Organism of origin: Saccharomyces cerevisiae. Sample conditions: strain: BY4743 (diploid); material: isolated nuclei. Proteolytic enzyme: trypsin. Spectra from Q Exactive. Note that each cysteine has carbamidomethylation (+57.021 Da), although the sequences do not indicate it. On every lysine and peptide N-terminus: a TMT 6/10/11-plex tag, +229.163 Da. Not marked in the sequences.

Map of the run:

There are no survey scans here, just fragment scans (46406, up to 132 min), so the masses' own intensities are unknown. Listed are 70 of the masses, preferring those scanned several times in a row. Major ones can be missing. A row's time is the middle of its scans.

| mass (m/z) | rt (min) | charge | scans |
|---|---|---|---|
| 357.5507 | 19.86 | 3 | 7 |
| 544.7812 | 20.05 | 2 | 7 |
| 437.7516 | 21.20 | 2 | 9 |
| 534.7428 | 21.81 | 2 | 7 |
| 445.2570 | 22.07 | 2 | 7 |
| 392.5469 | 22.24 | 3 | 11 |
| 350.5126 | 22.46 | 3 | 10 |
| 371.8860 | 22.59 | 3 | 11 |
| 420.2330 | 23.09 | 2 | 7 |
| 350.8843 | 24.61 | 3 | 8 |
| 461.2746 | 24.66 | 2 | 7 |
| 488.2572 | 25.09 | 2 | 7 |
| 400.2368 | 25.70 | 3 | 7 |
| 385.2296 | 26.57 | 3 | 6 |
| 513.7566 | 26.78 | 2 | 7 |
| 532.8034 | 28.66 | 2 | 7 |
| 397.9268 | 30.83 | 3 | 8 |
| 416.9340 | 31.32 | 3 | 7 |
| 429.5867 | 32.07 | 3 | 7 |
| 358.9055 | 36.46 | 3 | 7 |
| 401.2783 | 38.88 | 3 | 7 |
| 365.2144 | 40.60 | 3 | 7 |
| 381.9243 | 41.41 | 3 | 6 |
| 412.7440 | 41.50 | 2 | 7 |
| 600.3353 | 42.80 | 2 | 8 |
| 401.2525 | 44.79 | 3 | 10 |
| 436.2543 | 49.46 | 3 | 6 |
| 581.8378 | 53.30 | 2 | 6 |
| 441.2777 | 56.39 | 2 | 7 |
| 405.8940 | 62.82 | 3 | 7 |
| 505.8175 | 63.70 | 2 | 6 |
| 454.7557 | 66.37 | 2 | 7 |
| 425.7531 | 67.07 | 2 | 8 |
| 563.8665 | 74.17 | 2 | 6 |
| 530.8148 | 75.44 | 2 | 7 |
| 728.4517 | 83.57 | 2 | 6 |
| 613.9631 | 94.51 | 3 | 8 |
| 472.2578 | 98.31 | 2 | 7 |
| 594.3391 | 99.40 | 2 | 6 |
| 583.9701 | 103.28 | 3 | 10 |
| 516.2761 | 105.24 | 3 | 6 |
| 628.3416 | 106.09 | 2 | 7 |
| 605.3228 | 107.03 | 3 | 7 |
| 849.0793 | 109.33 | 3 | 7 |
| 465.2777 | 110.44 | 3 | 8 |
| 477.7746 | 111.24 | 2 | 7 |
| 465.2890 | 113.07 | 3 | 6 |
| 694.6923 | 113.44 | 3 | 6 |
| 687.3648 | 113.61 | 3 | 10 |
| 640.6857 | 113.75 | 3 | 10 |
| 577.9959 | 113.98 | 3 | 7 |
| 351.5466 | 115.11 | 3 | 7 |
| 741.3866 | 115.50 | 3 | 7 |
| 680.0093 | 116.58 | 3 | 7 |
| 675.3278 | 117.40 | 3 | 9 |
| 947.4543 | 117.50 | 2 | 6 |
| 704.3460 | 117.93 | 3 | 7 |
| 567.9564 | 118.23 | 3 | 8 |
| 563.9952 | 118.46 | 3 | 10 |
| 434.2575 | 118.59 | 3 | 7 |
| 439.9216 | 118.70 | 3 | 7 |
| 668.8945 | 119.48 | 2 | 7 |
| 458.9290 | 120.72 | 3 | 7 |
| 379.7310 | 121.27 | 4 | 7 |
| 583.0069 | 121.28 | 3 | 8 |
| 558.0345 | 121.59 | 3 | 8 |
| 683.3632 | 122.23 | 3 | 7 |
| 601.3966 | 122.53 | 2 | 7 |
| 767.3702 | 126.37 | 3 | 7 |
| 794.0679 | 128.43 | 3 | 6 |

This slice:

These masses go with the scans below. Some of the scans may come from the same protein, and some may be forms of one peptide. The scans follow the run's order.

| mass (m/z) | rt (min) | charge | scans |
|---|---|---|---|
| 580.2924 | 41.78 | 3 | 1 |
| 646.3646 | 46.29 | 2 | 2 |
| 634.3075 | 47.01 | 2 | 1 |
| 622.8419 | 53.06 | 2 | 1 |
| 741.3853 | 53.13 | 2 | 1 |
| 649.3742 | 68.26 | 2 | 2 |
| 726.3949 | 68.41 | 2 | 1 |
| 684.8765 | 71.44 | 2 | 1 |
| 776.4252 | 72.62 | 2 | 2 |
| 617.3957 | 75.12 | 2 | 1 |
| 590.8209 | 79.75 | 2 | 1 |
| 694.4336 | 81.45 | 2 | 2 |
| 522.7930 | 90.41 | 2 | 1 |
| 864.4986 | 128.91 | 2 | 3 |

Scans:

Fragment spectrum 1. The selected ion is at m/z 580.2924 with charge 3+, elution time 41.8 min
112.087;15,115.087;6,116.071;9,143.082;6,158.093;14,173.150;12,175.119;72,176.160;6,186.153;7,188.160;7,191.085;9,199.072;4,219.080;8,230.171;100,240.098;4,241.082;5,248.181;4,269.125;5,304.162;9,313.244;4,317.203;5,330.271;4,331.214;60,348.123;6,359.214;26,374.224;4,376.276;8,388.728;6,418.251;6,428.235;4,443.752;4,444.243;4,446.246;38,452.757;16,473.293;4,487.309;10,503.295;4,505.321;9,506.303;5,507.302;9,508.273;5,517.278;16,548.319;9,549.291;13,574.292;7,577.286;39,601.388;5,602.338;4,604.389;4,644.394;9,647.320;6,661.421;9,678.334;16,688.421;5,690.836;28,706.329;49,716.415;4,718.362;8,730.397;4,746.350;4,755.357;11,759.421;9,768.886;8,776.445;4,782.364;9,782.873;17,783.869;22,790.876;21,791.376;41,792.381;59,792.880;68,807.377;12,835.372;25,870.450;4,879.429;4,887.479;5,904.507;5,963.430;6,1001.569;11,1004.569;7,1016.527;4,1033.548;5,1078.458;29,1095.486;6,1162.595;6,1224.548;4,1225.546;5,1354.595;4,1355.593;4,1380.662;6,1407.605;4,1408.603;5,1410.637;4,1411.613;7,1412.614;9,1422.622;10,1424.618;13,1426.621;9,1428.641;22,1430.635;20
Assignment: ESMEEQDKER (99%)
Protein: Nucleolar complex protein 2 (NOC2, P39744)
Peaks accounted for: 175.119: y1, 304.162: y2, 661.421: y3, 331.214: y3^2, 776.445: y4, 388.728: y4^2, 904.507: y5, 452.757: y5^2, 1033.548: y6, 517.278: y6^2, 1162.595: y7, 647.320: y8^2, 1380.662: y9, 690.836: y9^2, 359.214: b1, 446.246: b2, 577.286: b3, 706.329: b4, 835.372: b5, 963.430: b6, 1078.458: b7, 718.362: b8^2, 158.093: y1-NH3, 644.394: y3-NH3, 759.421: y4-NH3, 887.479: y5-NH3, 443.752: y5-H2O^2, 444.243: y5-NH3^2, 1016.527: y6-NH3, 508.273: y6-H2O^2, 428.235: b2-H2O, 418.251: a2, 549.291: a3, 678.334: a4, 807.377: a5, 574.292: prec-H2O^3, 191.085: internal-SM-CO, 219.080: internal-SM, 348.123: internal-SME, 473.293: internal-DK, 487.309: internal-KE, 602.338: internal-DKE, 730.397: internal-EQDK, 112.087: imm(R-NH3), 230.171: intact tag

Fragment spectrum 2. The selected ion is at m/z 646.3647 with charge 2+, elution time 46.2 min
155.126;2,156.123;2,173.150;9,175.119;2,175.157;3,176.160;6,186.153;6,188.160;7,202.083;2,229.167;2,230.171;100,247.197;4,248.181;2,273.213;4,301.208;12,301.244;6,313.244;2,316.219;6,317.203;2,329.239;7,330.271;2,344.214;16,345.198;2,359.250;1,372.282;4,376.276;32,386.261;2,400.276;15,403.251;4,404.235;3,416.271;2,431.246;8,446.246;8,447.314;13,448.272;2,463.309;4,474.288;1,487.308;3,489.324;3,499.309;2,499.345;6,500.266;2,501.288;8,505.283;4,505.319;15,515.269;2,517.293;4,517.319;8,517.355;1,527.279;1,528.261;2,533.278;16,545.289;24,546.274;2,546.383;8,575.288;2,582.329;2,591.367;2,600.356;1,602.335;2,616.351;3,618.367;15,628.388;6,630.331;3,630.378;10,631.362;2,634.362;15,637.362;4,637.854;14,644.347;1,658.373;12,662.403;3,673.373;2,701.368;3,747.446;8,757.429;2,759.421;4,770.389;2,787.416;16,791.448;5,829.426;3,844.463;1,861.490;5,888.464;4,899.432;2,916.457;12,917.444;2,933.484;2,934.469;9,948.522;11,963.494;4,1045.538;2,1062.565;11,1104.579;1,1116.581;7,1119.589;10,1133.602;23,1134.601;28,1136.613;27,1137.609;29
Assignment: NSNIEEK (95%)
Protein: Nucleolar complex protein 2 (NOC2, P39744)
Peaks accounted for: 376.276: y1, 505.319: y2, 634.362: y3, 747.446: y4, 861.490: y5, 948.522: y6, 344.214: b1, 431.246: b2, 545.289: b3, 658.373: b4, 787.416: b5, 916.457: b6, 359.250: y1-NH3, 487.308: y2-H2O, 616.351: y3-H2O, 844.463: y5-NH3, 527.279: b3-H2O, 528.261: b3-NH3, 770.389: b5-NH3, 899.432: b6-NH3, 316.219: a1, 403.251: a2, 517.293: a3, 630.378: a4, 759.421: a5, 888.464: a6, 637.362: prec-H2O^2, 637.854: prec-NH3^2, 230.171: intact tag

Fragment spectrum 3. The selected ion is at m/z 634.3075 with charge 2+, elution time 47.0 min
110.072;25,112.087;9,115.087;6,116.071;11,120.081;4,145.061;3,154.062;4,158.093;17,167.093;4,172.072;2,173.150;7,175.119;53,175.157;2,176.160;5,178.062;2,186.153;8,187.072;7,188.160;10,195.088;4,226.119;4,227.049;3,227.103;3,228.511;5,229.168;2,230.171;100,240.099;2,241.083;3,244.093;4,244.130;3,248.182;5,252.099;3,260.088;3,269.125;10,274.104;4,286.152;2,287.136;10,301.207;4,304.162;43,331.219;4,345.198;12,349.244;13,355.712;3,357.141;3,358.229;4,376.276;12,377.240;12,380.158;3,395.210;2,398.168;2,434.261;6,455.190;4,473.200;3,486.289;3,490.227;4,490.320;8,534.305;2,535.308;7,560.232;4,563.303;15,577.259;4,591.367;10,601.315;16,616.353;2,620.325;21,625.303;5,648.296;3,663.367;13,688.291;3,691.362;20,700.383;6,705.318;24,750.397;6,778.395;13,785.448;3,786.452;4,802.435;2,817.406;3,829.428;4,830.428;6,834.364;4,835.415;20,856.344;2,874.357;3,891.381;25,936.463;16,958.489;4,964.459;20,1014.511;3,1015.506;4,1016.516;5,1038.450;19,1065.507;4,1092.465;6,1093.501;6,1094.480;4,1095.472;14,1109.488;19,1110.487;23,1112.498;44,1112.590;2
Assignment: FGEGASGEER (99%)
Protein: Proteasome subunit alpha type-5 (PUP2, P32379)
Peaks accounted for: 175.119: y1, 304.162: y2, 490.227: y4, 577.259: y5, 648.296: y6, 705.318: y7, 834.364: y8, 891.381: y9, 377.240: b1, 434.261: b2, 563.303: b3, 620.325: b4, 691.362: b5, 778.395: b6, 835.415: b7, 964.459: b8, 1093.501: b9, 158.093: y1-NH3, 286.152: y2-H2O, 287.136: y2-NH3, 473.200: y4-NH3, 560.232: y5-NH3, 688.291: y7-NH3, 874.357: y9-NH3, 817.406: b7-H2O, 349.244: a1, 535.308: a3, 663.367: a5, 750.397: a6, 936.463: a8, 1065.507: a9, 625.303: prec-H2O^2, 244.093: internal-GEG, 274.104: internal-SGE, 112.087: imm(R-NH3), 120.081: imm(F), 230.171: intact tag

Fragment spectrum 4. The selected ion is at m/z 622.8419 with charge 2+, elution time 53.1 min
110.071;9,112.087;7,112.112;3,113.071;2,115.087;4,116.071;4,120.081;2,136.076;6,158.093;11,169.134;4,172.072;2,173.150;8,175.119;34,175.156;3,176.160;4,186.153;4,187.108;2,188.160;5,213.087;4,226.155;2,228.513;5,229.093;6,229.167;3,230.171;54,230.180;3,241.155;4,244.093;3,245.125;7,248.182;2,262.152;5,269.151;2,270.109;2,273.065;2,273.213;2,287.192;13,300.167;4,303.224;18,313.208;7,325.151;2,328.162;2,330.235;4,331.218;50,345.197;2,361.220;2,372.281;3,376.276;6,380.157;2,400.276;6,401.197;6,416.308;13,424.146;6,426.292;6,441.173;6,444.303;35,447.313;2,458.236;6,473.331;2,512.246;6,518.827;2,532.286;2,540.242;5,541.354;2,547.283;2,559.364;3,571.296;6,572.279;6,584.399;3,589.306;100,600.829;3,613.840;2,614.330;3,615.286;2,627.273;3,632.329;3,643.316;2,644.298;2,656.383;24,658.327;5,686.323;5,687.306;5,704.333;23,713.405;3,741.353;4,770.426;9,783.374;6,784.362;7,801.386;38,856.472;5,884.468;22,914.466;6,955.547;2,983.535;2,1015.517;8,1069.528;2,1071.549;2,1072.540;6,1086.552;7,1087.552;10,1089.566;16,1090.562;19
Assignment: TLPN[Deamidated]GGNVSR (99%)
Protein: Nucleolar complex protein 2 (NOC2, P39744)
Peaks accounted for: 175.119: y1, 262.152: y2, 361.220: y3, 532.286: y5, 589.306: y6, 704.333: y7, 801.386: y8, 401.197: y8^2, 914.466: y9, 331.218: b1, 444.303: b2, 541.354: b3, 656.383: b4, 713.405: b5, 770.426: b6, 884.468: b7, 983.535: b8, 158.093: y1-NH3, 245.125: y2-NH3, 458.236: y4-NH3, 571.296: y6-H2O, 572.279: y6-NH3, 686.323: y7-H2O, 687.306: y7-NH3, 783.374: y8-H2O, 784.362: y8-NH3, 426.292: b2-H2O, 303.224: a1, 416.308: a2, 856.472: a7, 955.547: a8, 613.840: prec-H2O^2, 614.330: prec-NH3^2, 172.072: internal-GN, 187.108: internal-VS, 213.087: internal-PN[Deamidated], 229.093: internal-GGN, 270.109: internal-PN[Deamidated]G, 328.162: internal-GGNV, 441.173: internal-PN[Deamidated]GGN, 540.242: internal-PN[Deamidated]GGNV, 112.087: imm(R-NH3), 230.171: intact tag

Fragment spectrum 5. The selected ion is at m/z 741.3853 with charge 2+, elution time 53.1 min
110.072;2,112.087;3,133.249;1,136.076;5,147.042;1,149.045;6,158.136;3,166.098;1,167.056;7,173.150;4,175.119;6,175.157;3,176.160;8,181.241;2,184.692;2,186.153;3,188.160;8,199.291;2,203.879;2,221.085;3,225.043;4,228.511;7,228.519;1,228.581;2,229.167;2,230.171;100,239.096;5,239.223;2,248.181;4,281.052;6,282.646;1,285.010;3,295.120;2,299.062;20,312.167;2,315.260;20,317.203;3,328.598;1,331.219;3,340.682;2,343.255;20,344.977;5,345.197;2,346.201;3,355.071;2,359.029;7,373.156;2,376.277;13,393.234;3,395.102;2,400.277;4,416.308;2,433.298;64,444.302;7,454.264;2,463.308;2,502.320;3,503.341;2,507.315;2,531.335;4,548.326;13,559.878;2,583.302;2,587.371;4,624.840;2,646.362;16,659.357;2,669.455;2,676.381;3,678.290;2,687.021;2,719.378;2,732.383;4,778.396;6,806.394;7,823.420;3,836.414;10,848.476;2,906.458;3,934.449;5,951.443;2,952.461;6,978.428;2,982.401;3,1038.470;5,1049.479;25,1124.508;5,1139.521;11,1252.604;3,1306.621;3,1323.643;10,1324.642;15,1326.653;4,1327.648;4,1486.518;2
Assignment: ITSDCQN[Deamidated]GK (99%)
Protein: Protein SDS23 (SDS23, P53172)
Peaks accounted for: 376.277: y1, 433.298: y2, 548.326: y3, 676.381: y4, 836.414: y5, 951.443: y6, 1038.470: y7, 1139.521: y8, 343.255: b1, 444.302: b2, 531.335: b3, 646.362: b4, 806.394: b5, 934.449: b6, 1049.479: b7, 659.357: y4-NH3, 315.260: a1, 416.308: a2, 503.341: a3, 778.396: a5, 906.458: a6, 732.383: prec-H2O^2, 230.171: intact tag

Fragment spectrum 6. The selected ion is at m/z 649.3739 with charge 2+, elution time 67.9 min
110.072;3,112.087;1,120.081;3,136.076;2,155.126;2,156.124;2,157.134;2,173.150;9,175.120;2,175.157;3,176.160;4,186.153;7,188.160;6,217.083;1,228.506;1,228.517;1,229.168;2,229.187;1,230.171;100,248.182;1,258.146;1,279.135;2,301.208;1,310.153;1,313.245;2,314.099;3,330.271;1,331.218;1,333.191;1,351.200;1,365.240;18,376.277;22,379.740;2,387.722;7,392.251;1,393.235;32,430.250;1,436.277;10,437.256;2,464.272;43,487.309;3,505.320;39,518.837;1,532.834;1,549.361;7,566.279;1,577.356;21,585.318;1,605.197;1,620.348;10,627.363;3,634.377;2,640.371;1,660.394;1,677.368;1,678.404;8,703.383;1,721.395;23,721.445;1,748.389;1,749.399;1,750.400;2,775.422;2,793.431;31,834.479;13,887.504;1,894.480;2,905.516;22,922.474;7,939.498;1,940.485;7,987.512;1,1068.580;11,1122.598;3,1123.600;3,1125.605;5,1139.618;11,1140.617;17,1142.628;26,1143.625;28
Assignment: YAITDEK (99%)
Protein: Nucleolar complex protein 2 (NOC2, P39744)
Peaks accounted for: 376.277: y1, 505.320: y2, 620.348: y3, 721.395: y4, 834.479: y5, 905.516: y6, 393.235: b1, 464.272: b2, 577.356: b3, 678.404: b4, 793.431: b5, 922.474: b6, 487.309: y2-H2O, 703.383: y4-H2O, 887.504: y6-H2O, 660.394: b4-H2O, 775.422: b5-H2O, 365.240: a1, 436.277: a2, 549.361: a3, 894.480: a6, 640.371: prec-H2O^2, 217.083: internal-TD, 136.076: imm(Y), 230.171: intact tag

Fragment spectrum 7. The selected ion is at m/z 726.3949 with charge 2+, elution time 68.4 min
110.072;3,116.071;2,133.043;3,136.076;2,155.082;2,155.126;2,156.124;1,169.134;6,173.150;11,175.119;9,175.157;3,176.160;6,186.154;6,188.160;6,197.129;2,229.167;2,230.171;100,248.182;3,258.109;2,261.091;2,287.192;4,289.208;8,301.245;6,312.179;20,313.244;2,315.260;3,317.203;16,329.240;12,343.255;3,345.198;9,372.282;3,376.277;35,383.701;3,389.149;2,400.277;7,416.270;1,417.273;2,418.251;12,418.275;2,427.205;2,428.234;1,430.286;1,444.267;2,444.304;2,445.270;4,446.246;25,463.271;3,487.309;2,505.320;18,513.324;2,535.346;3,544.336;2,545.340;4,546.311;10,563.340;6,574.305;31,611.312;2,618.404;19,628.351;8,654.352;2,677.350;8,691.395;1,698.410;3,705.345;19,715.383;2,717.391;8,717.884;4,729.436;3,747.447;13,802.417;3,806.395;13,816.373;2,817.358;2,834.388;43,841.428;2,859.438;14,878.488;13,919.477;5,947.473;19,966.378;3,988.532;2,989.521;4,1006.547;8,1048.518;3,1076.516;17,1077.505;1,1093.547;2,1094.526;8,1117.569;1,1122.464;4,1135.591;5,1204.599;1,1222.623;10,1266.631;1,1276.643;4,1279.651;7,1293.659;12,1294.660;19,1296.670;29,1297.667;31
Assignment: SEQMELEK (99%)
Protein: Nucleolar complex protein 2 (NOC2, P39744)
Peaks accounted for: 376.277: y1, 505.320: y2, 618.404: y3, 747.447: y4, 878.488: y5, 1006.547: y6, 1135.591: y7, 317.203: b1, 446.246: b2, 574.305: b3, 705.345: b4, 834.388: b5, 947.473: b6, 1076.516: b7, 487.309: y2-H2O, 729.436: y4-H2O, 988.532: y6-H2O, 989.521: y6-NH3, 1117.569: y7-H2O, 428.234: b2-H2O, 816.373: b5-H2O, 817.358: b5-NH3, 289.208: a1, 418.251: a2, 546.311: a3, 677.350: a4, 806.395: a5, 919.477: a6, 1048.518: a7, 717.391: prec-H2O^2, 717.884: prec-NH3^2, 258.109: internal-EQ, 261.091: internal-ME, 389.149: internal-EQM, 230.171: intact tag

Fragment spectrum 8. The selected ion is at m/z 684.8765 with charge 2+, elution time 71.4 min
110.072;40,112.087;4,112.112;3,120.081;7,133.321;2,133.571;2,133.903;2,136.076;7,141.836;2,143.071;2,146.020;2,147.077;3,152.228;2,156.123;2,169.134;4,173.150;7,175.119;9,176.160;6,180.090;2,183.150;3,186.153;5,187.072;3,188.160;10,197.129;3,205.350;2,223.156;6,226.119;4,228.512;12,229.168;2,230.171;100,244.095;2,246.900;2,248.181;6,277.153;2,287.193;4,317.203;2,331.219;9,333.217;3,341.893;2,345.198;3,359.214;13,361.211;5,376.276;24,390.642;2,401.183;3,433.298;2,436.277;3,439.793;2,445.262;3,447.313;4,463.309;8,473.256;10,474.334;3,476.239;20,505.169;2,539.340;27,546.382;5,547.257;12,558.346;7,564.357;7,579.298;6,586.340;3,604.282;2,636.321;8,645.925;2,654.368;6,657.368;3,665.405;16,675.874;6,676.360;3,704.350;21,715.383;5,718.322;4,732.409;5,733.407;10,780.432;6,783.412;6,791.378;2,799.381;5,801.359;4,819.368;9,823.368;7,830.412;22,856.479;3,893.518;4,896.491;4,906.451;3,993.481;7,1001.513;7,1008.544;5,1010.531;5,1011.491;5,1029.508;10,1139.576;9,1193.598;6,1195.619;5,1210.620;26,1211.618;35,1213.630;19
Assignment: ENIEDYK (99%)
Protein: Nucleolar complex protein 2 (NOC2, P39744)
Peaks accounted for: 376.276: y1, 539.340: y2, 654.368: y3, 783.412: y4, 896.491: y5, 1010.531: y6, 359.214: b1, 473.256: b2, 586.340: b3, 715.383: b4, 830.412: b5, 993.481: b6, 331.219: a1, 445.262: a2, 558.346: a3, 675.874: prec-H2O^2, 676.360: prec-NH3^2, 136.076: imm(Y), 230.171: intact tag

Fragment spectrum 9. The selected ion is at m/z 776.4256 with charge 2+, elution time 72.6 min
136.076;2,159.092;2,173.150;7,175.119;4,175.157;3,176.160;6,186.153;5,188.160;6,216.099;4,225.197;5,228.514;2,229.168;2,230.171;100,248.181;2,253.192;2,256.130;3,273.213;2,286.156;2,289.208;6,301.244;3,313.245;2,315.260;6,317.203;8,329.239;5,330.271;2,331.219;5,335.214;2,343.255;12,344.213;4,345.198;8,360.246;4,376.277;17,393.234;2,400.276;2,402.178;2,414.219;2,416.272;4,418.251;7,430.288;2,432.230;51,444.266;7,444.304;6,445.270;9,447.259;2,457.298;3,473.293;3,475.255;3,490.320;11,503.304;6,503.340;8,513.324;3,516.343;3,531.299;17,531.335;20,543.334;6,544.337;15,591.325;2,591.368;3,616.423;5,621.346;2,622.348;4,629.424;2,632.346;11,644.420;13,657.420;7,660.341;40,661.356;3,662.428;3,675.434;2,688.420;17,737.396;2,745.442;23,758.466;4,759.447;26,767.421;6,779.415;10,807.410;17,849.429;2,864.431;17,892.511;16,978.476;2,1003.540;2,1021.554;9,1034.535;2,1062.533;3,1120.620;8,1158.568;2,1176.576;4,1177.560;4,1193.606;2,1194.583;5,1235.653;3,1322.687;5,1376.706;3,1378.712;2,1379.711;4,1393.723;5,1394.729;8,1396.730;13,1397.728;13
Assignment: SDVEFGPTNK (99%)
Protein: Nucleolar complex protein 2 (NOC2, P39744)
Peaks accounted for: 376.277: y1, 490.320: y2, 591.368: y3, 688.420: y4, 745.442: y5, 892.511: y6, 1021.554: y7, 1120.620: y8, 1235.653: y9, 317.203: b1, 432.230: b2, 531.299: b3, 660.341: b4, 807.410: b5, 864.431: b6, 1062.533: b8, 1176.576: b9, 473.293: y2-NH3, 1003.540: y7-H2O, 414.219: b2-H2O, 1158.568: b9-H2O, 289.208: a1, 503.304: a3, 632.346: a4, 779.415: a5, 1034.535: a8, 767.421: prec-H2O^2, 256.130: internal-GPT, 230.171: intact tag

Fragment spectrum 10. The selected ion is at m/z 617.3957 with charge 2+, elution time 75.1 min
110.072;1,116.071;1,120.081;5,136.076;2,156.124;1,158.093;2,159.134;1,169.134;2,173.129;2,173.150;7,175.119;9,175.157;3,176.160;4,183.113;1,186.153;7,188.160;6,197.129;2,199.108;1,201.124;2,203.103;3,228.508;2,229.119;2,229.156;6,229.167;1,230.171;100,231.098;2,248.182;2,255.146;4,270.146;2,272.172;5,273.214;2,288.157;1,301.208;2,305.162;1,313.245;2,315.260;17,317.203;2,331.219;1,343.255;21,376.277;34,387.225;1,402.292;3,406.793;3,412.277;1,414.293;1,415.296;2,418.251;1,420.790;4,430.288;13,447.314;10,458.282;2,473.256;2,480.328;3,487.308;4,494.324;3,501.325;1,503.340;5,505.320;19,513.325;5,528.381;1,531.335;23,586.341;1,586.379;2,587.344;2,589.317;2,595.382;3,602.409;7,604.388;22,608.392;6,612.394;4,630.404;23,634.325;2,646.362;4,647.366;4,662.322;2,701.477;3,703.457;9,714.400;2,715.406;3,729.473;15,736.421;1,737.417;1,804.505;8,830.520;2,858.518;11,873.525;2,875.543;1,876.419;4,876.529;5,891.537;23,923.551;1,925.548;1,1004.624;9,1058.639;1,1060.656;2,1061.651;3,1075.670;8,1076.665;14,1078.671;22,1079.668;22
Assignment: LSTVVEK (99%)
Protein: Nucleolar complex protein 2 (NOC2, P39744)
Peaks accounted for: 376.277: y1, 505.320: y2, 604.388: y3, 703.457: y4, 804.505: y5, 891.537: y6, 343.255: b1, 430.288: b2, 531.335: b3, 630.404: b4, 729.473: b5, 858.518: b6, 487.308: y2-H2O, 586.379: y3-H2O, 873.525: y6-H2O, 412.277: b2-H2O, 513.325: b3-H2O, 612.394: b4-H2O, 315.260: a1, 402.292: a2, 503.340: a3, 602.409: a4, 701.477: a5, 830.520: a6, 608.392: prec-H2O^2, 173.129: internal-TV-CO, 183.113: internal-TV-H2O, 201.124: internal-TV, 229.119: internal-VE, 270.146: internal-STV-H2O, 288.157: internal-STV, 387.225: internal-STVV, 230.171: intact tag

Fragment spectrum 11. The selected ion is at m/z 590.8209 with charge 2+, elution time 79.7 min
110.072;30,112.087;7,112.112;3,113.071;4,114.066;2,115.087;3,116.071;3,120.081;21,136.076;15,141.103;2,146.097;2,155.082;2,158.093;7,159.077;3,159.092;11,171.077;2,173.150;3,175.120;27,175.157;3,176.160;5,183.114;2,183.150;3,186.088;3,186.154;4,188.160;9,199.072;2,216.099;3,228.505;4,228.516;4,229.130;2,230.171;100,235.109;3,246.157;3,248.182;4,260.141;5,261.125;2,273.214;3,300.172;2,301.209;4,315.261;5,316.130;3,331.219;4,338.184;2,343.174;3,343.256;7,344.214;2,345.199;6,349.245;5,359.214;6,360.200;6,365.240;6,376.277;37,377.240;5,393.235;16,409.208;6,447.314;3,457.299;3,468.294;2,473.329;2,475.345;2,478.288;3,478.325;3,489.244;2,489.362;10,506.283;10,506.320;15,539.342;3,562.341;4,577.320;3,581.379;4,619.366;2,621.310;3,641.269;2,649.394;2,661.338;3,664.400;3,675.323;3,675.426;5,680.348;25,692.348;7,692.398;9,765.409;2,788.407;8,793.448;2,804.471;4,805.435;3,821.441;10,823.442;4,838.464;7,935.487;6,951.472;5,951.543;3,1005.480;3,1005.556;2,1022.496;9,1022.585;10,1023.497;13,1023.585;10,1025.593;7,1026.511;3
Assignment: YLWENAR (90%)
Protein: Protein SDS23 (SDS23, P53172)
Peaks accounted for: 175.120: y1, 246.157: y2, 360.200: y3, 489.244: y4, 675.323: y5, 788.407: y6, 393.235: b1, 506.320: b2, 692.398: b3, 821.441: b4, 935.487: b5, 158.093: y1-NH3, 229.130: y2-NH3, 343.174: y3-NH3, 365.240: a1, 478.325: a2, 664.400: a3, 793.448: a4, 112.087: imm(R-NH3), 136.076: imm(Y), 159.092: imm(W), 230.171: intact tag

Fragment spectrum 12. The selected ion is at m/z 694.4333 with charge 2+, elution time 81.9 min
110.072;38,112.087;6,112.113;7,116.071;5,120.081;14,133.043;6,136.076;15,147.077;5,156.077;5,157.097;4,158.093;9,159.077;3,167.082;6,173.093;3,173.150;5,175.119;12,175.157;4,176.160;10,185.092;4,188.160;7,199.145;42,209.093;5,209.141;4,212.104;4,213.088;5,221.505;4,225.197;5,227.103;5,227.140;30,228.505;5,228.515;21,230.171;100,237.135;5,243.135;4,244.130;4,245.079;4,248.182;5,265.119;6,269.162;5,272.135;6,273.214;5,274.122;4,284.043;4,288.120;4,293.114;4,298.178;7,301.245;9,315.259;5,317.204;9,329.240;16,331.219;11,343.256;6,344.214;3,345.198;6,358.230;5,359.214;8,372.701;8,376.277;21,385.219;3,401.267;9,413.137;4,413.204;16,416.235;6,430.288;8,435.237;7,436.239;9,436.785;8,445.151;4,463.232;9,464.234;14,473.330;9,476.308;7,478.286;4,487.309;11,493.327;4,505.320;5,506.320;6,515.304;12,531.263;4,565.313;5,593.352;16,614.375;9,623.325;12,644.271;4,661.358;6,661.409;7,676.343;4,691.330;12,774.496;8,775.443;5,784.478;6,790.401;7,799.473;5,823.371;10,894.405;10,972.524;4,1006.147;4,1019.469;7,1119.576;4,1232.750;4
Assignment: EGVVLGVEK (90%)
Protein: Proteasome subunit alpha type-5 (PUP2, P32379)
Peaks accounted for: 376.277: y1, 505.320: y2, 661.409: y4, 774.496: y5, 359.214: b1, 416.235: b2, 515.304: b3, 614.375: b4, 784.478: b6, 506.320: y8-H2O^2, 331.219: a1, 487.309: a3, 230.171: intact tag

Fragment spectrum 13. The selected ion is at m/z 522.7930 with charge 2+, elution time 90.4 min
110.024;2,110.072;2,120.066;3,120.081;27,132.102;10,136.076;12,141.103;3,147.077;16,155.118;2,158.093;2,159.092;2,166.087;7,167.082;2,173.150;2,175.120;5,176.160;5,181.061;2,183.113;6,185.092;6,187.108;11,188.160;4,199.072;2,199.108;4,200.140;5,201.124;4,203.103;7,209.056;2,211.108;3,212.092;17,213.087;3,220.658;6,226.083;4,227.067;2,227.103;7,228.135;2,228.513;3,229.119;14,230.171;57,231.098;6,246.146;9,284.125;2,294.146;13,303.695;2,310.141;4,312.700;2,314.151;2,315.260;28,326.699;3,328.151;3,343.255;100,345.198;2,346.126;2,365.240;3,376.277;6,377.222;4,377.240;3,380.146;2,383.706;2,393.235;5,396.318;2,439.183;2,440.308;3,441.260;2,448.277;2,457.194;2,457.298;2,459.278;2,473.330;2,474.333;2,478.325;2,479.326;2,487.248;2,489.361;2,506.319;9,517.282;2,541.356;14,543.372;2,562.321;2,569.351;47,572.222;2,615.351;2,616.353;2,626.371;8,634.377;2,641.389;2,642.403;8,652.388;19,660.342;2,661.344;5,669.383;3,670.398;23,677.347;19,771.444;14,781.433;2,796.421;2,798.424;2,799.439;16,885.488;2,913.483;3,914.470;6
Assignment: LPETENL (98%)
Protein: Protein SDS23 (SDS23, P53172)
Peaks accounted for: 132.102: y1, 246.146: y2, 343.255: b1, 440.308: b2, 569.351: b3, 670.398: b4, 799.439: b5, 913.483: b6, 228.135: y2-H2O, 229.119: y2-NH3, 652.388: b4-H2O, 781.433: b5-H2O, 315.260: a1, 541.356: a3, 642.403: a4, 771.444: a5, 885.488: a6, 199.108: internal-PE-CO, 203.103: internal-ET-CO, 213.087: internal-ET-H2O, 227.103: internal-PE, 231.098: internal-ET, 310.141: internal-PET-H2O, 328.151: internal-PET, 457.194: internal-PETE, 230.171: intact tag

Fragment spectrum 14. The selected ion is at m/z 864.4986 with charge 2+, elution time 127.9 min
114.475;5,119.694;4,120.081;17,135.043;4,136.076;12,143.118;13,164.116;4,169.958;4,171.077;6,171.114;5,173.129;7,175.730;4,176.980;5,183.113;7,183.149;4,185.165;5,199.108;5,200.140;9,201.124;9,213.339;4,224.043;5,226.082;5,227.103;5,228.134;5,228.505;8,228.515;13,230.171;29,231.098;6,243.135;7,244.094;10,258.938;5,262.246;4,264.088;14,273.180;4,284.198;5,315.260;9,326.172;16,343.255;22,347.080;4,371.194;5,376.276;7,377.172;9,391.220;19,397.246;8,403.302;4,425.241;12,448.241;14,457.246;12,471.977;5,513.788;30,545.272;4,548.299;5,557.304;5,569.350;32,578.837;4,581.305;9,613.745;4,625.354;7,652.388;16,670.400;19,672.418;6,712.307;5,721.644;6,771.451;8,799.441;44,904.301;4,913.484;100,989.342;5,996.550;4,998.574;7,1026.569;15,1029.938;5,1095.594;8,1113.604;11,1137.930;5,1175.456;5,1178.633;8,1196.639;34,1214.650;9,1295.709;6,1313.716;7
Compared with scan 13, this peptide measures about 683.41 Da heavier. Shared peaks include scan 13's b1, b3, b4, b5 and b6.
Assignment: LPETENLSTVIGIL (99%)
Protein: Protein SDS23 (SDS23, P53172)
Peaks accounted for: 343.255: b1, 569.350: b3, 670.400: b4, 799.441: b5, 913.484: b6, 1026.569: b7, 1113.604: b8, 1214.650: b9, 1313.716: b10, 284.198: y3-H2O, 652.388: b4-H2O, 1095.594: b8-H2O, 1196.639: b9-H2O, 1295.709: b10-H2O, 315.260: a1, 771.451: a5, 998.574: a7, 230.171: intact tag

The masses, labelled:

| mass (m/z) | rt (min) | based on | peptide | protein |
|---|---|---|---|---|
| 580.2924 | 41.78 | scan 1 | ESMEEQDKER | NOC2 |
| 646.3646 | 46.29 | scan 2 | NSNIEEK | NOC2 |
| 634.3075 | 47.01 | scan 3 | FGEGASGEER | PUP2 |
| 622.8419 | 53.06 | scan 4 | TLPN[Deamidated]GGNVSR | NOC2 |
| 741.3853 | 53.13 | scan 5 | ITSDCQN[Deamidated]GK | SDS23 |
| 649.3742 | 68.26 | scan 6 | YAITDEK | NOC2 |
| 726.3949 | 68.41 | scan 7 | SEQMELEK | NOC2 |
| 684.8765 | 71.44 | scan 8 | ENIEDYK | NOC2 |
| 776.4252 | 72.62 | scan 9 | SDVEFGPTNK | NOC2 |
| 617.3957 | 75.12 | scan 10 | LSTVVEK | NOC2 |
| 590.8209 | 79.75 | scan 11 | YLWENAR | SDS23 |
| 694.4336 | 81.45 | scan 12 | EGVVLGVEK | PUP2 |
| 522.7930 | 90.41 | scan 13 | LPETENL | SDS23 |
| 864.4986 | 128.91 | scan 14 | LPETENLSTVIGIL | SDS23 |

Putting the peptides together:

- Scans 1, 2, 4, 6, 7, 8, 9 and 10: 8 peptides of Nucleolar complex protein 2 (NOC2, P39744). These scans cover residues 159-173, 216-229, 260-269, 611-617, 630-639 and 676-685 of its 710 residues.
- Scans 3 and 12: 2 peptides of Proteasome subunit alpha type-5 (PUP2, P32379). These scans cover residues 44-52 and 123-132 of its 260 residues.
- Scans 5, 11, 13 and 14: 4 peptides of Protein SDS23 (SDS23, P53172). These scans cover residues 167-175, 194-207 and 236-242 of its 527 residues.